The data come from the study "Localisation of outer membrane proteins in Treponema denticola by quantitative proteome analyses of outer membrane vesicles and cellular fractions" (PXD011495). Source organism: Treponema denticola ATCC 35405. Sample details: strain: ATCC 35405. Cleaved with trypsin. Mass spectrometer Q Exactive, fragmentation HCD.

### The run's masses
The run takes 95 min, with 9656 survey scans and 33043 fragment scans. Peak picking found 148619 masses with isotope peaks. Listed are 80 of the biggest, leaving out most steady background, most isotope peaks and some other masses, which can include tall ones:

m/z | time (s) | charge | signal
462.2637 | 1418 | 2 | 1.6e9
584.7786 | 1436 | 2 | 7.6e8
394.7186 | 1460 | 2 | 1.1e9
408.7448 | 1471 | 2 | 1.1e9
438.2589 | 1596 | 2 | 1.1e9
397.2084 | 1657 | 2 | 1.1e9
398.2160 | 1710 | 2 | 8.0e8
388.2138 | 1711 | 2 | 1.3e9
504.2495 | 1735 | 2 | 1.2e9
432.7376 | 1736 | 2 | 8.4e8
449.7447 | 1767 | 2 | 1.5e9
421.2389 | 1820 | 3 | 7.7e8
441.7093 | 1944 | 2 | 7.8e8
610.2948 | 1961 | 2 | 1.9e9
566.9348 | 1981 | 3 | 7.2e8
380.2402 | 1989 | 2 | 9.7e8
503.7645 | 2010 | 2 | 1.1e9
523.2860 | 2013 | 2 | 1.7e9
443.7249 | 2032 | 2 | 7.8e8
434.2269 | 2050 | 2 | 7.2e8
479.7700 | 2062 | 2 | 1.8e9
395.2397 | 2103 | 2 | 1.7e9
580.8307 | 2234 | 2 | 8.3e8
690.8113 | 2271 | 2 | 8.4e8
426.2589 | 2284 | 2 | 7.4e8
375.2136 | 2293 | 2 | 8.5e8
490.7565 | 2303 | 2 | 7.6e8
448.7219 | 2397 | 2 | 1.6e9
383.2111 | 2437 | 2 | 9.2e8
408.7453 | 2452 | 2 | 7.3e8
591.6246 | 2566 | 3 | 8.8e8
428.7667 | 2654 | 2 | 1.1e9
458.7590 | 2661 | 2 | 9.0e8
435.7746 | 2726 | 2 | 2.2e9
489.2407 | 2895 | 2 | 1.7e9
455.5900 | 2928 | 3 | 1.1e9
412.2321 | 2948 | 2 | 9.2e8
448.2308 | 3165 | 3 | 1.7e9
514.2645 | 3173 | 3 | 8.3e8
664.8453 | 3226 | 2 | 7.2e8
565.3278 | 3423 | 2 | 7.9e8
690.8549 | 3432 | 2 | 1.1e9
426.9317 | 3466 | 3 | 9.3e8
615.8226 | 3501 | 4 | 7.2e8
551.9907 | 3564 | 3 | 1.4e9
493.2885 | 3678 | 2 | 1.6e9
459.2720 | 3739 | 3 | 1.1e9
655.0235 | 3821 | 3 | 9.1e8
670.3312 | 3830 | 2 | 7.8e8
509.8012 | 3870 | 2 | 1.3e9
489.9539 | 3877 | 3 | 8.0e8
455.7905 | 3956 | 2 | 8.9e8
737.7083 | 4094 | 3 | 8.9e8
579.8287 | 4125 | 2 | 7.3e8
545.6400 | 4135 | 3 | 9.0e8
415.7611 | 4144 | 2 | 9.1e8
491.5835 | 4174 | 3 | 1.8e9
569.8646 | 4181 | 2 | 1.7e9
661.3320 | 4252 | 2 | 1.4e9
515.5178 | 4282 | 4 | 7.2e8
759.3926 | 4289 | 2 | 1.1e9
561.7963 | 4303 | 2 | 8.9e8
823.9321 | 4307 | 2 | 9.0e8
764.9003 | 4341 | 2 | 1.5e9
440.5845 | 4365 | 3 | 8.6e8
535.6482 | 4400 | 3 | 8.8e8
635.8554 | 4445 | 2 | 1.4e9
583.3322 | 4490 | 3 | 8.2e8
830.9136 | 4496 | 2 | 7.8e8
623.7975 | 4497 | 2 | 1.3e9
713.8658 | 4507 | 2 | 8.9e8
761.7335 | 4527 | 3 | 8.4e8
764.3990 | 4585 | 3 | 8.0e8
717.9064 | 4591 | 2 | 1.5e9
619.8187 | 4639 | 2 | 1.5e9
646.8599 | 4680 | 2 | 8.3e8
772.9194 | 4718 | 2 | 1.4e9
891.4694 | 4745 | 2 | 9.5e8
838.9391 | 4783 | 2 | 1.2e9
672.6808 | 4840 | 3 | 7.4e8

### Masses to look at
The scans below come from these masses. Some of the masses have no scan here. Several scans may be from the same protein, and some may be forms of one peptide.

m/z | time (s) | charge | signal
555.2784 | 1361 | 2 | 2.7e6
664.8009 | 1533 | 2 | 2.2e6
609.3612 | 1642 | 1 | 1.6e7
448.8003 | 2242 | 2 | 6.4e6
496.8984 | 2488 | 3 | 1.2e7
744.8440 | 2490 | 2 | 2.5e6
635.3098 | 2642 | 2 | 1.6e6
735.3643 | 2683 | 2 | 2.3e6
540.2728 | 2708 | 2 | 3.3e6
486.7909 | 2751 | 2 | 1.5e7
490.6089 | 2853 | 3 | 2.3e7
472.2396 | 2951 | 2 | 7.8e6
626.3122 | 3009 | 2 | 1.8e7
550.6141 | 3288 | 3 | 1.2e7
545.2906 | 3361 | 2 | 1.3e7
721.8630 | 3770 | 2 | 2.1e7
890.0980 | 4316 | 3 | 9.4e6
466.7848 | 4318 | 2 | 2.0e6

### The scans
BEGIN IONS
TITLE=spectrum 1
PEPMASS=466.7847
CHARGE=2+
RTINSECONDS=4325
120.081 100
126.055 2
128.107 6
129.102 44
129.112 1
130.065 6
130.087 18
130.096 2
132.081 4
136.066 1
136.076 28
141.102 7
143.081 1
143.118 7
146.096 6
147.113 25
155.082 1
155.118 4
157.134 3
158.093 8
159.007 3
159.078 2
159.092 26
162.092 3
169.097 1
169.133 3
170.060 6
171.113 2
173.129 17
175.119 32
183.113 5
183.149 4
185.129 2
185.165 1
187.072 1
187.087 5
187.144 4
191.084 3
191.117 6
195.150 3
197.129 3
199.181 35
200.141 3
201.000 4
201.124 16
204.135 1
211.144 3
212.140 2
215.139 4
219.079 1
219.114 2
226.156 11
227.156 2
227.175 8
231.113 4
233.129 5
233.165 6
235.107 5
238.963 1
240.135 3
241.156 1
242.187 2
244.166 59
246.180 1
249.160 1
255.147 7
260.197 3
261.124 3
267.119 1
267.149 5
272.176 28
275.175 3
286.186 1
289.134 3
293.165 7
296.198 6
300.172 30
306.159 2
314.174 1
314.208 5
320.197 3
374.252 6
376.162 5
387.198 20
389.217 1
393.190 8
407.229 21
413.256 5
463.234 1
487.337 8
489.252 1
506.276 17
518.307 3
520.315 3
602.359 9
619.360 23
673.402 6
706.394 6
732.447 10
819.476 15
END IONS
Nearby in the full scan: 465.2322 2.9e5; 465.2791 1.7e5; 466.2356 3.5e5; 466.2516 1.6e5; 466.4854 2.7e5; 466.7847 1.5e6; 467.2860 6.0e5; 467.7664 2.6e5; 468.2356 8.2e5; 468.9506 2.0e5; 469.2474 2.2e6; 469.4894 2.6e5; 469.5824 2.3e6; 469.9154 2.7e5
Explained peaks:
175.119: y_1
306.159: y_2
393.190: y_3
506.276: y_4
619.360: y_5
732.447: y_6
819.476: y_7
201.124: b_2
314.208: b_3
158.093: y_1-NH3
289.134: y_2-NH3
376.162: y_3-NH3
489.252: y_4-NH3
183.113: b_2-H2O
296.198: b_3-H2O
173.129: a_2
129.112: R immonium
Proposed peptide: LSILISMR, very high, 99%

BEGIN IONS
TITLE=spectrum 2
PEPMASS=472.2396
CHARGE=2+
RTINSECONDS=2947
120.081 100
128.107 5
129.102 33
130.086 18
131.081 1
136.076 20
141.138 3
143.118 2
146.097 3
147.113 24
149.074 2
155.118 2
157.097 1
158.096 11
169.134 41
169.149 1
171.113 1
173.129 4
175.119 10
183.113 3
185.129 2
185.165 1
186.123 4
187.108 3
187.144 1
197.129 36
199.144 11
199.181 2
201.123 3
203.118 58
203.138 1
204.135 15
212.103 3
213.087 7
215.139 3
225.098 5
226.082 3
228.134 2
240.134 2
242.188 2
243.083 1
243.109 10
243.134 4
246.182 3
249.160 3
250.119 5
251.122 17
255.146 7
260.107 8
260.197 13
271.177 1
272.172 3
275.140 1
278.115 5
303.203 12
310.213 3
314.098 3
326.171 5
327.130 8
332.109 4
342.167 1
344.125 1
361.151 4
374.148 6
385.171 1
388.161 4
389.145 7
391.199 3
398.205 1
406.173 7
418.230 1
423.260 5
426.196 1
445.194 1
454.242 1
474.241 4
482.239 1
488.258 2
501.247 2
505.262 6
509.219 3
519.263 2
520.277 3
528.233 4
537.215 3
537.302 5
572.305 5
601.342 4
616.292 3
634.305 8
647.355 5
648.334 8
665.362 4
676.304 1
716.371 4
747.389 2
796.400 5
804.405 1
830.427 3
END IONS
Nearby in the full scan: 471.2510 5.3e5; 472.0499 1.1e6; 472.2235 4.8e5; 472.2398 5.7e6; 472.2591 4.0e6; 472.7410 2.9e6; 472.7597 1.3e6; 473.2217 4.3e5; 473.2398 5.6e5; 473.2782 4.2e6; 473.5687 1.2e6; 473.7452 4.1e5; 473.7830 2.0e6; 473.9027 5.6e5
Explained peaks:
147.113: y_1
260.197: y_2
423.260: y_3
537.302: y_4
665.362: y_5
796.400: y_6
129.102: y_1-H2O
130.086: y_1-NH3
242.188: y_2-H2O
520.277: y_4-NH3
648.334: y_5-NH3
251.122: a_2
374.148: MQN internal
391.199: NYL internal
406.173: QNY internal
537.215: MQNY internal
120.081: F immonium
136.076: Y immonium
Proposed peptide: FMQNYLK, very high, 98%

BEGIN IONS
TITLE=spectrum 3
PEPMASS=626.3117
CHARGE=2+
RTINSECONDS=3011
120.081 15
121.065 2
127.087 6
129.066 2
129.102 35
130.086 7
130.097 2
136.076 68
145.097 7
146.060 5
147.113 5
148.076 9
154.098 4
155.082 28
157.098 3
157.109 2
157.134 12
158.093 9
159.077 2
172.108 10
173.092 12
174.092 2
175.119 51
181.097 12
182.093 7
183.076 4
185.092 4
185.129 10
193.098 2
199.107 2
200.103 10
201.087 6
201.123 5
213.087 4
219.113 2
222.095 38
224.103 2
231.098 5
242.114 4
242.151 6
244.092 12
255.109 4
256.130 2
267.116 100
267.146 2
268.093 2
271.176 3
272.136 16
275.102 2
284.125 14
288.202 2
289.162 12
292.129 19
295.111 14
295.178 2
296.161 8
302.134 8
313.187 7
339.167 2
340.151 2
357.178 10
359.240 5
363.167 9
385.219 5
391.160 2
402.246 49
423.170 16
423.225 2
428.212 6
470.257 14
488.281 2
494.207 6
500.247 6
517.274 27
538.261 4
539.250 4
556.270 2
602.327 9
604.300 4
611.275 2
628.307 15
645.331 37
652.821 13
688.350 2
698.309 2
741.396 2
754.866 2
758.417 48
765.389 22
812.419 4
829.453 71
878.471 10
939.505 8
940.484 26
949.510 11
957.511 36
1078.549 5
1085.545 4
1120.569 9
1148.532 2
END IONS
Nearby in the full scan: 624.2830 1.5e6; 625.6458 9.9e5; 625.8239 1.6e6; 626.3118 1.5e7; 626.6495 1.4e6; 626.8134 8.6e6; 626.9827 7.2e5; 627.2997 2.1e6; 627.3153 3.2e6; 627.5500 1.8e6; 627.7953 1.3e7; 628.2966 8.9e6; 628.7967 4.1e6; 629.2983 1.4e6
Explained peaks:
175.119: y_1
289.162: y_2
402.246: y_3
517.274: y_4
645.331: y_5
758.417: y_6
829.453: y_7
957.511: y_8
1120.569: y_9
295.111: b_2
423.170: b_3
494.207: b_4
157.109: y_1-H2O
158.093: y_1-NH3
272.136: y_2-NH3
385.219: y_3-NH3
500.247: y_4-NH3
628.307: y_5-NH3
741.396: y_6-NH3
939.505: y_8-H2O
940.484: y_8-NH3
470.257: y_8-H2O^2
267.116: a_2
157.134: AL-CO internal
172.108: QA-CO internal
185.129: AL internal
200.103: QA internal
242.151: LQ internal
244.092: QD internal
292.129: YQ internal
313.187: QAL internal
357.178: LQD internal
363.167: YQA internal
428.212: ALQD internal
136.076: Y immonium
Proposed peptide: MYQALQDINR, very high, 99%
Looks chimeric with: ATEALYNEALR/2 at m/z 625.82, with b_2 173.092, y_2 288.202, b_3 302.134, y_3 359.240, y_4 488.281, y_5 602.327, y_6 765.389, y_7 878.471, y_8 949.510, y_9 1078.549

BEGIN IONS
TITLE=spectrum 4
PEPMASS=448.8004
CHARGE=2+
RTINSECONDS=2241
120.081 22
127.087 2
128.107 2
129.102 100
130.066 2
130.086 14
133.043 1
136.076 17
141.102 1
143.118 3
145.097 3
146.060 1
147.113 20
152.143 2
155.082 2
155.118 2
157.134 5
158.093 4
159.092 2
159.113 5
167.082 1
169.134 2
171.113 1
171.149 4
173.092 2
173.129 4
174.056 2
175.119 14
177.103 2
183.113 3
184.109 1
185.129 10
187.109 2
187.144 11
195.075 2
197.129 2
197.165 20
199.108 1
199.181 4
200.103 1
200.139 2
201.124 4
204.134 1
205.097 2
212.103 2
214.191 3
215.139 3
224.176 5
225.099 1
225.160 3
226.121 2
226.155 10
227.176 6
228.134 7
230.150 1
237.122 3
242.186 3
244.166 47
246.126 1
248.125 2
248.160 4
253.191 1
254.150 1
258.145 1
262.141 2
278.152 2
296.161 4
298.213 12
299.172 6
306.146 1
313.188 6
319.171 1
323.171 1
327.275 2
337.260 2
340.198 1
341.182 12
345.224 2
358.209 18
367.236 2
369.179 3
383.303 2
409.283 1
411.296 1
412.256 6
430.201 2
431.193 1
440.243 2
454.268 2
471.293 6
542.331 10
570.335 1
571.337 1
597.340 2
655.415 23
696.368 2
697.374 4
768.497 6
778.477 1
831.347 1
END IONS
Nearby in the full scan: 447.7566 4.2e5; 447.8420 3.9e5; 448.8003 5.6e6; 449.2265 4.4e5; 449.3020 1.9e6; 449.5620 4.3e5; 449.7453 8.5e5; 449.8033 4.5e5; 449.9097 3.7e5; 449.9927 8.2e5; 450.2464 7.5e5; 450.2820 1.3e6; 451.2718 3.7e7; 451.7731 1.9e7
Explained peaks:
147.113: y_1
244.166: y_2
358.209: y_3
471.293: y_4
542.331: y_5
655.415: y_6
768.497: y_7
242.186: b_2
129.102: y_1-H2O
130.086: y_1-NH3
226.155: y_2-H2O
340.198: y_3-H2O
341.182: y_3-NH3
454.268: y_4-NH3
224.176: b_2-H2O
225.160: b_2-NH3
337.260: b_3-H2O
409.283: b_4-NH3
367.236: b_7-NH3^2
214.191: a_2
327.275: a_3
298.213: ILA internal
299.172: AIN internal
411.296: ILAI internal
412.256: LAIN internal
Proposed peptide: KILAINPK, very high, 99%

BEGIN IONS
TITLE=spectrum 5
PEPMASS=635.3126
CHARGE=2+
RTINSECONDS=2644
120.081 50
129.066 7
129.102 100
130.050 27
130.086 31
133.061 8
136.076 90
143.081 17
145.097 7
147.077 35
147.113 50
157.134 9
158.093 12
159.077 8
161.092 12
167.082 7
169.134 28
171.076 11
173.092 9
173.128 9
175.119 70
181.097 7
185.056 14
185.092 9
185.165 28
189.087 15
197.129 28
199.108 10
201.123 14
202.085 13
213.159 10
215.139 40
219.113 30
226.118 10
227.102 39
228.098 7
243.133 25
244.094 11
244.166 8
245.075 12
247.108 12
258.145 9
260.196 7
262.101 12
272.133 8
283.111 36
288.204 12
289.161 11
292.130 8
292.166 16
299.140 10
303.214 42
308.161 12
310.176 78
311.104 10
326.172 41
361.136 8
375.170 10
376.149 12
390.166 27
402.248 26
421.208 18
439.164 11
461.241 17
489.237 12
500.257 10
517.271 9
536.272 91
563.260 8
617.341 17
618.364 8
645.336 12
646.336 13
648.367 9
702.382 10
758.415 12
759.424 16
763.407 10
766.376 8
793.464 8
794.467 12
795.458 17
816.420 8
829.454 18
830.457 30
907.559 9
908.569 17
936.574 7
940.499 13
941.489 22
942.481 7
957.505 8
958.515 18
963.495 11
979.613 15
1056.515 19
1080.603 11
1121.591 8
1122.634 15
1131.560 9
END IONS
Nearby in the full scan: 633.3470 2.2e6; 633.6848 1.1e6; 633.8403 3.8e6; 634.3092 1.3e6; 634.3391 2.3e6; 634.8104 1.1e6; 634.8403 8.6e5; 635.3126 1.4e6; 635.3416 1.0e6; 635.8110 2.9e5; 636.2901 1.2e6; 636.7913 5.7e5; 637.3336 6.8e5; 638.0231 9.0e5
Explained peaks:
175.119: y_1
289.161: y_2
402.248: y_3
517.271: y_4
645.336: y_5
758.415: y_6
829.454: y_7
957.505: y_8
311.104: b_2
439.164: b_3
158.093: y_1-NH3
272.133: y_2-NH3
940.499: y_8-NH3
247.108: b_2-CH4SO
283.111: a_2
136.076: Y immonium
646.336: y_5 13C
759.424: y_6 13C
830.457: y_7 13C
958.515: y_8 13C
Proposed peptide: M[Oxidation]YQALQDINR with an M+2 precursor, very high, 98%

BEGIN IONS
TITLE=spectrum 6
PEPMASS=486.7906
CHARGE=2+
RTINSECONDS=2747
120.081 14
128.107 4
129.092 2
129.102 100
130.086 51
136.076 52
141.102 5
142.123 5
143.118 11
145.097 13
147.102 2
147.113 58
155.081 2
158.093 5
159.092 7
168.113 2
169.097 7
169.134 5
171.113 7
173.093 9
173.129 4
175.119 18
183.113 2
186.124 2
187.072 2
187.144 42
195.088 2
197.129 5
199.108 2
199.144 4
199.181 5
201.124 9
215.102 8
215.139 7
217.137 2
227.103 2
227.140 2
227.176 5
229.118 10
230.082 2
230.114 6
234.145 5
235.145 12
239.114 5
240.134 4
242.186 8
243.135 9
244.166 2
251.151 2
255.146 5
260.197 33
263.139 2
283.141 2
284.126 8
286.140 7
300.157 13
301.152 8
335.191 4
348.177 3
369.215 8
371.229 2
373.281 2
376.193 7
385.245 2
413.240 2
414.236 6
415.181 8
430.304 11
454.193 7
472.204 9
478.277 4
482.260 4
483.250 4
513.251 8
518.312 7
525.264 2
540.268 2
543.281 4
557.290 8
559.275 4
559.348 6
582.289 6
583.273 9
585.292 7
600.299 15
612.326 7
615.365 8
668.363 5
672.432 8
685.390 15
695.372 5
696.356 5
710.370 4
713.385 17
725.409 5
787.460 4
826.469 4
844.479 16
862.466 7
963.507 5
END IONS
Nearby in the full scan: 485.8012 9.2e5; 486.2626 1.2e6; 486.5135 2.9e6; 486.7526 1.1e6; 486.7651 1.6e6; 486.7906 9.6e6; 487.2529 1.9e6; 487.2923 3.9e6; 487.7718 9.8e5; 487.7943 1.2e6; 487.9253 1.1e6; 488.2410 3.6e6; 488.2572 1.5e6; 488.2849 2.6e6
Explained peaks:
147.113: y_1
260.197: y_2
373.281: y_3
430.304: y_4
559.348: y_5
672.432: y_6
787.460: y_7
844.479: y_8
186.124: b_2
301.152: b_3
414.236: b_4
543.281: b_5
600.299: b_6
713.385: b_7
826.469: b_8
129.102: y_1-H2O
130.086: y_1-NH3
242.186: y_2-H2O
168.113: b_2-H2O
169.097: b_2-NH3
283.141: b_3-H2O
284.126: b_3-NH3
199.108: b_4-NH3^2
525.264: b_5-H2O
263.139: b_5-H2O^2
582.289: b_6-H2O
583.273: b_6-NH3
695.372: b_7-H2O
696.356: b_7-NH3
685.390: a_7
478.277: precursor-NH3^2
286.140: GDL internal
300.157: LEG internal
413.240: LEGI internal
415.181: GDLE internal
Proposed peptide: KGDLEGILK, very high, 99%
Looks chimeric with: TITAGLVDAHTHLVHGGSR/4 at m/z 486.26, with y_1 175.119, b_2 215.139, y_4 376.193, y_5 513.251, y_6 612.326, y_7 725.409, y_8 862.466

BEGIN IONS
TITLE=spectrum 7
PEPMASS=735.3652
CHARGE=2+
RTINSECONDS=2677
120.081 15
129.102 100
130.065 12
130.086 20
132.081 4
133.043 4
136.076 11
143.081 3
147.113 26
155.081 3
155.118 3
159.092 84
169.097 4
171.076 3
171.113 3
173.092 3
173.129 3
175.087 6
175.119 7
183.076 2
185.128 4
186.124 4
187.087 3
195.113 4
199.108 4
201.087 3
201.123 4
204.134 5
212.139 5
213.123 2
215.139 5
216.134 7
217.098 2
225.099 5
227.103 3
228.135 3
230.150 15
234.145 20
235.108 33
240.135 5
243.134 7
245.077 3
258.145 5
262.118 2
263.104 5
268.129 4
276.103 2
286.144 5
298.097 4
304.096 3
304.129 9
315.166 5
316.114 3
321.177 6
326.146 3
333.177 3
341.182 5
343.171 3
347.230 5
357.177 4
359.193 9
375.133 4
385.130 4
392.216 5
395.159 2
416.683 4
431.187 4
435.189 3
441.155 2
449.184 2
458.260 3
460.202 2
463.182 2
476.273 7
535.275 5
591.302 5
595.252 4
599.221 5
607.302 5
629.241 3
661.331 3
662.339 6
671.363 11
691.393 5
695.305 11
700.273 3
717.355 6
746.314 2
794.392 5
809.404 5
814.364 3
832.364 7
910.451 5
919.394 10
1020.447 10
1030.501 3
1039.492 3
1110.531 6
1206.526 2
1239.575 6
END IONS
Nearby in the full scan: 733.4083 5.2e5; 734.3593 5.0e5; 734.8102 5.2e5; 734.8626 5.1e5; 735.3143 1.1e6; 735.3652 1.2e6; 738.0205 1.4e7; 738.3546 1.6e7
Explained peaks:
147.113: y_1
234.145: y_2
347.230: y_3
476.273: y_4
591.302: y_5
662.339: y_6
809.404: y_7
910.451: y_8
1039.492: y_9
1110.531: y_10
1239.575: y_11
230.150: b_2
359.193: b_3
129.102: y_1-H2O
130.086: y_1-NH3
216.134: y_2-H2O
458.260: y_4-H2O
212.139: b_2-H2O
213.123: b_2-NH3
341.182: b_3-H2O
316.114: ADE internal
435.189: TFAD internal
463.182: FADE internal
120.081: F immonium
Proposed peptide: TKEAETFADELSK with an M+1 precursor, very high, 99%

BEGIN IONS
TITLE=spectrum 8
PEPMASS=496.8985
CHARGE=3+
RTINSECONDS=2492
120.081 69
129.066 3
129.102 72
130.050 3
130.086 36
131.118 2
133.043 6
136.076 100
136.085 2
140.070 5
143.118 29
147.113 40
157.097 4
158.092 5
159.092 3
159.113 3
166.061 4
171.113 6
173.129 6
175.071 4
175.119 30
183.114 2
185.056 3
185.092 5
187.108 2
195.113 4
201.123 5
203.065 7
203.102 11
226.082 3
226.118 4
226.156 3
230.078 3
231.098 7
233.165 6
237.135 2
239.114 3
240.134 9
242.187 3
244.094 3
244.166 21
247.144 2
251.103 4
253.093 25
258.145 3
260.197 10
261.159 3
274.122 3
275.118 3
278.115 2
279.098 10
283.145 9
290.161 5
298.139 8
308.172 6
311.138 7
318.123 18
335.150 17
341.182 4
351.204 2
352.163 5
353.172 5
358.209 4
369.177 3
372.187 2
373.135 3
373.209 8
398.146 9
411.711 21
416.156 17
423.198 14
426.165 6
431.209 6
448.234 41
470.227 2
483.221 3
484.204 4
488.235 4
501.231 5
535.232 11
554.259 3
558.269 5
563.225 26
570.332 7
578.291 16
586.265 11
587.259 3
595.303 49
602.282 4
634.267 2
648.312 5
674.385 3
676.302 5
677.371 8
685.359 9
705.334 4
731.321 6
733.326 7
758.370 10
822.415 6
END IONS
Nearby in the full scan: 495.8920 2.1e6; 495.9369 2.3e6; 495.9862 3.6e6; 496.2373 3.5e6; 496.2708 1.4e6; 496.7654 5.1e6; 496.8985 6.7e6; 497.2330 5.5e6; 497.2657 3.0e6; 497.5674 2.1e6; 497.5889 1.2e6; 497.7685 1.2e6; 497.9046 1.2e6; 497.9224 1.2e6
Explained peaks:
175.119: y_1
335.150: y_2
448.234: y_3
595.303: y_4
758.370: y_5
501.231: y_7^2
231.098: b_2
488.235: b_4
602.282: b_5
731.321: b_6
158.092: y_1-NH3
318.123: y_2-NH3
431.209: y_3-NH3
341.182: b_3-H2O
470.227: b_4-H2O
203.102: a_2
372.187: KEN internal
373.135: ENE internal
120.081: F immonium
133.043: C(cam) immonium
136.076: Y immonium
Proposed peptide: TEKENEYFLC[Carbamidomethyl]R, very high, 99%
Looks chimeric with: AVHDYFIK/2 at m/z 496.76, with y_1 147.113, b_2 171.113, y_2 260.197, b_3 308.172, b_4 423.198, y_4 570.332, b_5 586.265, y_5 685.359, b_6 733.326, y_6 822.415

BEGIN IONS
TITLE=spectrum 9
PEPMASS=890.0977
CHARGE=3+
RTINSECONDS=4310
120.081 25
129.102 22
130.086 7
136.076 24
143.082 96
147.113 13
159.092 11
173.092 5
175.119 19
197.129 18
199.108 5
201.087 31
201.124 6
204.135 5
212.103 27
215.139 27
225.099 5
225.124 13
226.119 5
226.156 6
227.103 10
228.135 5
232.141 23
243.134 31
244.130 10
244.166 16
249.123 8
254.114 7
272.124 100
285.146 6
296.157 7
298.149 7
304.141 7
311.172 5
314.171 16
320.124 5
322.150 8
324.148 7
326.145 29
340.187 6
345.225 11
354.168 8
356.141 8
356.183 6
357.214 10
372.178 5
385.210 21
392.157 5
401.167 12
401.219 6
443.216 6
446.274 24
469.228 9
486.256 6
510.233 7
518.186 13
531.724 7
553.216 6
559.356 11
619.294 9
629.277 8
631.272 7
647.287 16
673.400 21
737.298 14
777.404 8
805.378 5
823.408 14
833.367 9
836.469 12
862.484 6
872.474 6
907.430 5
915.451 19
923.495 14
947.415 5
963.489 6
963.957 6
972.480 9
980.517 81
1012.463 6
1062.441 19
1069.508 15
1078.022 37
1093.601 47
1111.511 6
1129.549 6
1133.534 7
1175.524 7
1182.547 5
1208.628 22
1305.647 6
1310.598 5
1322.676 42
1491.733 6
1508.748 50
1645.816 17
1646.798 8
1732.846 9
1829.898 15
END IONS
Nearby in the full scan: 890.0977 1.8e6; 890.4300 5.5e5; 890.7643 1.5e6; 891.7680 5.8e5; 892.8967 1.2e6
Explained peaks:
175.119: y_1
232.141: y_2
345.225: y_3
446.274: y_4
559.356: y_5
673.400: y_6
836.469: y_7
923.495: y_8
980.517: y_9
1093.601: y_10
1208.628: y_11
1322.676: y_12
1508.748: y_13
1645.816: y_14
823.408: y_14^2
1732.846: y_15
1829.898: y_16
915.451: y_16^2
972.480: y_17^2
1078.022: y_19^2
143.082: b_2
272.124: b_3
385.210: b_4
963.489: y_9-NH3
1305.647: y_12-NH3
1491.733: y_13-NH3
963.957: y_17-NH3^2
1069.508: y_19-NH3^2
1133.534: y_20-H2O^2
254.114: b_3-H2O
244.130: a_3
357.214: a_4
173.092: AE-CO internal
197.129: LT-H2O internal
199.108: EP-CO internal
201.087: AE internal
212.103: PN internal
215.139: LT internal
225.099: SH internal
225.124: EL-H2O internal
227.103: EP internal
228.135: NL internal
243.134: EL internal
304.141: PSH-H2O internal
314.171: AEL internal
322.150: PSH internal
324.148: HW internal
326.145: PNN internal
340.187: LEP internal
354.168: ELE-H2O internal
372.178: ELE internal
443.216: AELE internal
469.228: ELEP internal
510.233: PNNPS internal
553.216: HWND internal
647.287: PNNPSH internal
737.298: PSHWND internal
136.076: Y immonium
159.092: W immonium
Proposed peptide: AAELEPNNPSHWNDIGSYNLTIGR, very high, 99%

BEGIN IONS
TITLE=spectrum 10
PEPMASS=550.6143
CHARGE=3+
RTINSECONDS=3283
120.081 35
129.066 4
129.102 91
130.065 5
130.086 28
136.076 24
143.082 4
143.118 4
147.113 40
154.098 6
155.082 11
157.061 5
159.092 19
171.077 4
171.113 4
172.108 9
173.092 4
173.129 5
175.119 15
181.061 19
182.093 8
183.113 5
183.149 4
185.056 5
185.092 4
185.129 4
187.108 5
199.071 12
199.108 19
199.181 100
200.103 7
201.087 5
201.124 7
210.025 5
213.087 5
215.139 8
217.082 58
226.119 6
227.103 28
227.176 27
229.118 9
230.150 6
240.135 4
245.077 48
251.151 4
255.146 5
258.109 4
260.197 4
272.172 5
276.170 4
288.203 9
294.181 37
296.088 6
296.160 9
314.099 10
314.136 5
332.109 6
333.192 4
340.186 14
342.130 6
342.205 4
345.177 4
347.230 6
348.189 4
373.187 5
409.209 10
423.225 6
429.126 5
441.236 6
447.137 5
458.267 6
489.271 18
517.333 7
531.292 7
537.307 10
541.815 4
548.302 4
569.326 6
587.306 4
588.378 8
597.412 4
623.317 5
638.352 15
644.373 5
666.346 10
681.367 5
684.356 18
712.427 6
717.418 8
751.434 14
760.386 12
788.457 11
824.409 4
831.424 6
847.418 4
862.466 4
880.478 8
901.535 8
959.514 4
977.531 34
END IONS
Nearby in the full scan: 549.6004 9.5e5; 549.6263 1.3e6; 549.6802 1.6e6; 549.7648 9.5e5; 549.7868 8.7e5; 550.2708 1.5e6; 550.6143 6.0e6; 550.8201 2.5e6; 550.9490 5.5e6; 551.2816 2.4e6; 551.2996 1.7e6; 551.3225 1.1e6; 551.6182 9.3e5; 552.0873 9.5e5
Explained peaks:
147.113: y_1
294.181: y_2
409.209: y_3
537.307: y_4
638.352: y_5
751.434: y_6
880.478: y_7
977.531: y_8
489.271: y_8^2
227.176: b_2
342.205: b_3
129.102: y_1-H2O
130.086: y_1-NH3
276.170: y_2-H2O
862.466: y_7-H2O
959.514: y_8-H2O
199.181: a_2
314.099: DES-H2O internal
332.109: DES internal
340.186: PEL internal
342.130: DPE internal
345.177: TKD internal
441.236: PELT internal
447.137: DESD internal
684.356: PELTKD internal
120.081: F immonium
Proposed peptide: LIDESDPELTKDFK, very high, 99%
Looks chimeric with: QALAEAGLSLK/2 at m/z 550.82, with b_2 200.103, y_2 260.197, y_3 347.230, y_5 517.333, y_7 717.418, y_8 788.457, y_9 901.535

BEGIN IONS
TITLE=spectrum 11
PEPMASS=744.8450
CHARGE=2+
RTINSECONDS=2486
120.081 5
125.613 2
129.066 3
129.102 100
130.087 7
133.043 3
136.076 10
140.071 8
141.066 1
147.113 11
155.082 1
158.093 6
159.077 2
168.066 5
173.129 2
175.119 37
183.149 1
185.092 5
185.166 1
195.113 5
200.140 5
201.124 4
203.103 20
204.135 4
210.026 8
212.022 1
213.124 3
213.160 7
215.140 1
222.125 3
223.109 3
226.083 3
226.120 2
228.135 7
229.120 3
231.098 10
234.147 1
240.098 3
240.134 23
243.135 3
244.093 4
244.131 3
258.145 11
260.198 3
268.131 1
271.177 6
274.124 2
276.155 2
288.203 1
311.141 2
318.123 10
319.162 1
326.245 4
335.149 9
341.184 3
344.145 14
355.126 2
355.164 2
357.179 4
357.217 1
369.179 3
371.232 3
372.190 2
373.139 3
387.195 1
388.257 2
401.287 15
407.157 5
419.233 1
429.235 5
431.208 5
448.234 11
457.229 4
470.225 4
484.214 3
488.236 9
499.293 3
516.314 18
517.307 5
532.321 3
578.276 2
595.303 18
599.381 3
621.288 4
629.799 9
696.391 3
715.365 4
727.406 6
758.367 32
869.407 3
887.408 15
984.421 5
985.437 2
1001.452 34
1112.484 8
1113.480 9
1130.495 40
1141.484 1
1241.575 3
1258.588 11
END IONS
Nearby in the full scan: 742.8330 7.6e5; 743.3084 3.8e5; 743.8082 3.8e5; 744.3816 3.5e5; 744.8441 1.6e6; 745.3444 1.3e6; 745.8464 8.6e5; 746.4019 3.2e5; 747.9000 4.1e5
Same neutral mass as scan 8, in a different charge state and at about the same time. Recurring here: that scan's b_2, b_4, y_1, y_2, y_3, y_4 and y_5.
Explained peaks:
175.119: y_1
335.149: y_2
448.234: y_3
595.303: y_4
758.367: y_5
887.408: y_6
1001.452: y_7
1130.495: y_8
1258.588: y_9
629.799: y_9^2
231.098: b_2
488.236: b_4
158.093: y_1-NH3
318.123: y_2-NH3
431.208: y_3-NH3
578.276: y_4-NH3
869.407: y_6-H2O
984.421: y_7-NH3
1112.484: y_8-H2O
1241.575: y_9-NH3
621.288: y_9-NH3^2
341.184: b_3-H2O
470.225: b_4-H2O
203.103: a_2
226.083: EN-H2O internal
240.134: EK-H2O internal
244.093: EN internal
258.145: EK internal
274.124: LC[Carbamidomethyl] internal
311.141: YF internal
355.126: ENE-H2O internal
372.190: KEN internal
373.139: ENE internal
407.157: NEY internal
120.081: F immonium
133.043: C(cam) immonium
136.076: Y immonium
1113.480: y_8-H2O 13C
Proposed peptide: TEKENEYFLC[Carbamidomethyl]R, very high, 99%

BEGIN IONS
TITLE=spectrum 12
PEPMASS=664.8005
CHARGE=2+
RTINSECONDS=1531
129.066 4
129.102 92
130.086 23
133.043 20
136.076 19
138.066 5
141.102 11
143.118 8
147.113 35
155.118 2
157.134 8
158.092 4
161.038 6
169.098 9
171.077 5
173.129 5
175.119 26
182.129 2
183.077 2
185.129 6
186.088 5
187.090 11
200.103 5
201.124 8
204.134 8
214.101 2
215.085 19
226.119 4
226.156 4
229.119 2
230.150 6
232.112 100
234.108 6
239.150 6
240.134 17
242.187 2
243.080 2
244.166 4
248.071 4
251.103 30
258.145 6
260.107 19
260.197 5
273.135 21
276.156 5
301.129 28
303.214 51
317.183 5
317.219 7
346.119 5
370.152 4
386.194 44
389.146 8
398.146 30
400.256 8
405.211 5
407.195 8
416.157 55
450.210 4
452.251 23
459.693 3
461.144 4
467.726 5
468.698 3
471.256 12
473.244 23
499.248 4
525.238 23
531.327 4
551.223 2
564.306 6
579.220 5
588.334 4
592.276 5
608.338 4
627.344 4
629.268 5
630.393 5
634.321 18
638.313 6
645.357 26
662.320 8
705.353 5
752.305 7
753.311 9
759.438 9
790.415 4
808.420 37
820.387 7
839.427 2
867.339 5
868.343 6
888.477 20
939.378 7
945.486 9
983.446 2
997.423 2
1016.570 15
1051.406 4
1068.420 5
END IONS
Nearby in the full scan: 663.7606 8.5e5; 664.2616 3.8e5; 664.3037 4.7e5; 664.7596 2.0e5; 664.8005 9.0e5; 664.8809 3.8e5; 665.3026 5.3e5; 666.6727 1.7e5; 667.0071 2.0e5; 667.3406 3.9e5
Explained peaks:
147.113: y_1
204.134: y_2
405.211: y_4
997.423: y_9
129.102: y_1-H2O
130.086: y_1-NH3
182.129: b_2-H2O
Proposed peptide: KAMDEFNSSNGK with an M+1 precursor, low, 40%

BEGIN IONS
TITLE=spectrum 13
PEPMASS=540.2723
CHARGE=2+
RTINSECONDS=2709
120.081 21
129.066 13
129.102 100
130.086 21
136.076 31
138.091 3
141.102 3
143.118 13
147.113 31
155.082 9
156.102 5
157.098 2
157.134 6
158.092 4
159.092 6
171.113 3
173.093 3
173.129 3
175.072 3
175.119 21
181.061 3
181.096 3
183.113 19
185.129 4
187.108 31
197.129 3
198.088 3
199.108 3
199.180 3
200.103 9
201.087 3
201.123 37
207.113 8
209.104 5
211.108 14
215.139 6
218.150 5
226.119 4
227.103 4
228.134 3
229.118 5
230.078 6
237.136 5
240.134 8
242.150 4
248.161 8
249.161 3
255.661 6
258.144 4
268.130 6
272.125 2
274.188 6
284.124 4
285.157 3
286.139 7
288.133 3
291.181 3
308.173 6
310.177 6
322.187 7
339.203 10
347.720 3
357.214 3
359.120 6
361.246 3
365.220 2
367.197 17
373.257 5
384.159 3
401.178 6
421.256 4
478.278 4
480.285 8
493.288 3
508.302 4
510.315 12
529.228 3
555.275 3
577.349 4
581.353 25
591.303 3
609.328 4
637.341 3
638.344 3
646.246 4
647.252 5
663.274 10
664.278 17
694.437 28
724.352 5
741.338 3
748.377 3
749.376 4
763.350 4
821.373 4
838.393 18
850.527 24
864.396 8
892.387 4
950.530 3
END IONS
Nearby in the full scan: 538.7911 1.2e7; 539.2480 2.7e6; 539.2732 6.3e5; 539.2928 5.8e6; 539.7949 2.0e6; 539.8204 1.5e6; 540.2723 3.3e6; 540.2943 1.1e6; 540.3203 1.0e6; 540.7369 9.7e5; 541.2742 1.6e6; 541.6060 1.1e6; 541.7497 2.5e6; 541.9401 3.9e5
Explained peaks:
147.113: y_1
310.177: y_2
367.197: y_3
480.285: y_4
609.328: y_5
724.352: y_6
838.393: y_7
129.066: b_2
242.150: b_3
129.102: y_1-H2O
130.086: y_1-NH3
821.373: y_7-NH3
136.076: Y immonium
Proposed peptide: AGINDELGYK, very high, 99%
Looks chimeric with: EVGVIAHVVR/2 at m/z 539.82, with y_1 175.119, b_2 229.118, y_2 274.188, b_3 286.139, y_3 373.257, y_4 510.315, y_5 581.353, y_6 694.437, y_8 850.527

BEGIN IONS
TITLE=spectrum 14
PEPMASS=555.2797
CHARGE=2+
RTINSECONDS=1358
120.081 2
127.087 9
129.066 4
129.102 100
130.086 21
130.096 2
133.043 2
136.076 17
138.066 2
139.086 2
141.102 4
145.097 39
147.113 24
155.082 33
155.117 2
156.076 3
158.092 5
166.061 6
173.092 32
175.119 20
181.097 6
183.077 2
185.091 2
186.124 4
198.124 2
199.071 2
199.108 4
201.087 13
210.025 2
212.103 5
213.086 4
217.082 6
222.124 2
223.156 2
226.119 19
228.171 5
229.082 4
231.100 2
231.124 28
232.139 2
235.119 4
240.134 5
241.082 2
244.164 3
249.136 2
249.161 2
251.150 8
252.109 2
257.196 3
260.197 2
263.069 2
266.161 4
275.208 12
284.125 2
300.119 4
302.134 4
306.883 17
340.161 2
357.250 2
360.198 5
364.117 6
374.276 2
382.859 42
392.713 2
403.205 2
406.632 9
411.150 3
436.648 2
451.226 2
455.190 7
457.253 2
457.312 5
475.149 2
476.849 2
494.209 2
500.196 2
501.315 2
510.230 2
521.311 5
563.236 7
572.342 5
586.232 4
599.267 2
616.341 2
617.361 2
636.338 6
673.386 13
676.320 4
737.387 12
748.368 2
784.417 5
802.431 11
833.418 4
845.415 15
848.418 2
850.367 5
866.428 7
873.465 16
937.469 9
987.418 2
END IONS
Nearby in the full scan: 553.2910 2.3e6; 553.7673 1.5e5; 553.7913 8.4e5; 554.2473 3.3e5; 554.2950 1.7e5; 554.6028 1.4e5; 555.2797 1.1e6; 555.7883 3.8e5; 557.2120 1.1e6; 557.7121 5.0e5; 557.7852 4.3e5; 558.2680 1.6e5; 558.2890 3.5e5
Explained peaks:
147.113: y_1
275.208: y_2
374.276: y_3
521.311: y_4
636.338: y_5
737.387: y_6
866.428: y_7
937.469: y_8
173.092: b_2
129.102: y_1-H2O
130.086: y_1-NH3
257.196: y_2-H2O
357.250: y_3-NH3
457.312: y_4-CH4SO
572.342: y_5-CH4SO
673.386: y_6-CH4SO
802.431: y_7-CH4SO
848.418: y_7-H2O
873.465: y_8-CH4SO
155.082: b_2-H2O
226.119: b_3-H2O
145.097: a_2
284.125: TAE-H2O internal
302.134: TAE internal
364.117: TDM[Oxidation] internal
Proposed peptide: ATAETDM[Oxidation]VKK, very high, 99%

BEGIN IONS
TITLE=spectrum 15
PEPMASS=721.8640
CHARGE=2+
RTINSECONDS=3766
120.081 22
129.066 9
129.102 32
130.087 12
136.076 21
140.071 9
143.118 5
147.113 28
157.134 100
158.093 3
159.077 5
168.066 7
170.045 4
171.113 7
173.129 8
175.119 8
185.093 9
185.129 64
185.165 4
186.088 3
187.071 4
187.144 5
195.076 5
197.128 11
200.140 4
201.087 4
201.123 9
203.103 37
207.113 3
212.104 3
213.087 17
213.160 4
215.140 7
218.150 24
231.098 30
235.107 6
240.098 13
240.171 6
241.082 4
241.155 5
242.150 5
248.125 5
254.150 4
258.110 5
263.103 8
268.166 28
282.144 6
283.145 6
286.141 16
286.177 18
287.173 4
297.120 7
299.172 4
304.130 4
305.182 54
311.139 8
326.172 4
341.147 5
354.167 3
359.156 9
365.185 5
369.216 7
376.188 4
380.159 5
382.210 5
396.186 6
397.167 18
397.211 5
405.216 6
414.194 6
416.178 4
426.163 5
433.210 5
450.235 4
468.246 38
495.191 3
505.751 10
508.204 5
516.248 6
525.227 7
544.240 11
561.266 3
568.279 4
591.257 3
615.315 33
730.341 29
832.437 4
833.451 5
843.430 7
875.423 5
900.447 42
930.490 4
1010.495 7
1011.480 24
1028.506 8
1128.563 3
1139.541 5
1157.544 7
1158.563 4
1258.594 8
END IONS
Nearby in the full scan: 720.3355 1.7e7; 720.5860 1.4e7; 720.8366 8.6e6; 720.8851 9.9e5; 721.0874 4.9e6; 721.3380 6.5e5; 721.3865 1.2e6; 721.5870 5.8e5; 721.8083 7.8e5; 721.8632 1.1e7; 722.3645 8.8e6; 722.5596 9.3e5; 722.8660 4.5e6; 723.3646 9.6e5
Explained peaks:
147.113: y_1
218.150: y_2
305.182: y_3
468.246: y_4
615.315: y_5
730.341: y_6
843.430: y_7
900.447: y_8
1028.506: y_9
1157.544: y_10
1258.594: y_11
185.129: b_2
286.177: b_3
129.102: y_1-H2O
130.087: y_1-NH3
200.140: y_2-H2O
201.123: y_2-NH3
287.173: y_3-H2O
450.235: y_4-H2O
1010.495: y_9-H2O
1011.480: y_9-NH3
505.751: y_9-H2O^2
1139.541: y_10-H2O
268.166: b_3-H2O
397.211: b_4-H2O
157.134: a_2
143.118: GL-CO internal
158.093: QG-CO internal
159.077: SA internal
171.113: GL internal
186.088: QG internal
187.144: LT-CO internal
197.128: LT-H2O internal
203.103: TE-CO internal
213.087: TE-H2O internal
215.140: LT internal
231.098: TE internal
235.107: DF-CO internal
240.098: EQ-H2O internal
258.110: EQ internal
263.103: DF internal
283.145: FY-CO internal
286.141: GLD internal
299.172: QGL internal
311.139: FY internal
341.147: TEQ-H2O internal
359.156: TEQ internal
376.188: LDF internal
416.178: TEQG internal
433.210: GLDF internal
120.081: F immonium
136.076: Y immonium
Proposed peptide: ALTEQGLDFYSAK, very high, 99%

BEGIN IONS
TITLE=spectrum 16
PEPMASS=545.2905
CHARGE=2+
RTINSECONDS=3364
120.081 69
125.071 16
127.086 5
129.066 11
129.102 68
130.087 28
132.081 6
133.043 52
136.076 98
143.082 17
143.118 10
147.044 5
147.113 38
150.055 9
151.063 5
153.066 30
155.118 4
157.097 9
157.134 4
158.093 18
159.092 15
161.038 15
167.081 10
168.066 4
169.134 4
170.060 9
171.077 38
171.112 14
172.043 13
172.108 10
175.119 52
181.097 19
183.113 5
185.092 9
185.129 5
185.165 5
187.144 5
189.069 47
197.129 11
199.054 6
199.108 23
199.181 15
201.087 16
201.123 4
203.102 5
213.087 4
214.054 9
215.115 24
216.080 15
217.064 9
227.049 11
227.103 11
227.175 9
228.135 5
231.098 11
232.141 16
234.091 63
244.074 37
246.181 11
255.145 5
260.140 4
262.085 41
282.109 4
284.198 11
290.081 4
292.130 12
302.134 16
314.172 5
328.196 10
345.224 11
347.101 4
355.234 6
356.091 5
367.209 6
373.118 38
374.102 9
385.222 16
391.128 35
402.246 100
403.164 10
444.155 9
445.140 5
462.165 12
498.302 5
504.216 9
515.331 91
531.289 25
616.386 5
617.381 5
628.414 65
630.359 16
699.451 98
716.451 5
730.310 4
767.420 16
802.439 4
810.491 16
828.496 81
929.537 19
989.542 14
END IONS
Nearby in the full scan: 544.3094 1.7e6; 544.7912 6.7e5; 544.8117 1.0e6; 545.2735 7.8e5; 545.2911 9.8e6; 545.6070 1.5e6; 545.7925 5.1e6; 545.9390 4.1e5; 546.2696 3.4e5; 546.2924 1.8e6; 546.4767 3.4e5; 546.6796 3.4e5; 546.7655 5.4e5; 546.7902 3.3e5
Explained peaks:
175.119: y_1
232.141: y_2
345.224: y_3
402.246: y_4
515.331: y_5
628.414: y_6
699.451: y_7
828.496: y_8
929.537: y_9
262.085: b_2
391.128: b_3
462.165: b_4
158.093: y_1-NH3
215.115: y_2-NH3
328.196: y_3-NH3
385.222: y_4-NH3
498.302: y_5-NH3
810.491: y_8-H2O
244.074: b_2-H2O
373.118: b_3-H2O
444.155: b_4-H2O
133.043: a_1
234.091: a_2
143.118: IG-CO internal
157.134: AL-CO internal
171.112: IG internal
185.129: AL internal
199.181: LI-CO internal
201.087: EA internal
203.102: TE-CO internal
213.087: TE-H2O internal
227.175: LI internal
228.135: GLG internal
231.098: TE internal
284.198: LIG internal
302.134: TEA internal
314.172: EAL internal
355.234: ALIG internal
Proposed peptide: C[Carbamidomethyl]TEALIGLGR, very high, 99%

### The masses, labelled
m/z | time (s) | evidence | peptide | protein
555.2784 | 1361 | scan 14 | ATAETDM[Oxidation]VKK | Lipoprotein, putative (Q73P07)
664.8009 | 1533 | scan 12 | KAMDEFNSSNGK with an M+1 precursor (only a guess) | Lipoprotein, putative (Q73P07), if the peptide is right
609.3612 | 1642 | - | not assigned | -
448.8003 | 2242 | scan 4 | KILAINPK | Lipoprotein, putative (Q73P07)
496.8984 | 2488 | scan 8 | TEKENEYFLC[Carbamidomethyl]R | Lipoprotein, putative (Q73P07)
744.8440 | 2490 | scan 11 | TEKENEYFLC[Carbamidomethyl]R | Lipoprotein, putative (Q73P07)
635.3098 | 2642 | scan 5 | M[Oxidation]YQALQDINR with an M+2 precursor | Lipoprotein, putative (Q73P07)
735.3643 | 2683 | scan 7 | TKEAETFADELSK with an M+1 precursor | Lipoprotein, putative (Q73P07)
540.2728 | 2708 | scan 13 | AGINDELGYK | Lipoprotein, putative (Q73P07)
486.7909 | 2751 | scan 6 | KGDLEGILK | Lipoprotein, putative (Q73P07)
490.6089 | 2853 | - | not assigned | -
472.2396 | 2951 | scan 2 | FMQNYLK | Lipoprotein, putative (Q73P07)
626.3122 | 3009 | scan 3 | MYQALQDINR | Lipoprotein, putative (Q73P07)
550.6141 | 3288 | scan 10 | LIDESDPELTKDFK | Lipoprotein, putative (Q73P07)
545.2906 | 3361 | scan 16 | C[Carbamidomethyl]TEALIGLGR | Lipoprotein, putative (Q73P07)
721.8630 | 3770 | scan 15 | ALTEQGLDFYSAK | Lipoprotein, putative (Q73P07)
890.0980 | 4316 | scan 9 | AAELEPNNPSHWNDIGSYNLTIGR | Lipoprotein, putative (Q73P07)
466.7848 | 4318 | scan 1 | LSILISMR | Lipoprotein, putative (Q73P07)

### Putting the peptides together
- Scans 1, 2, 3, 4, 5, 6, 7, 8, 9, 10, 11, 13, 14, 15 and 16: 13 peptides of Lipoprotein, putative (TDE_0993, Q73P07). These scans cover residues 63-85, 91-98, 100-112, 143-150, 154-166, 185-194, 236-269, 295-304, 378-384, 389-399 and 414-423 of its 477 residues. Scan 12 may belong here too.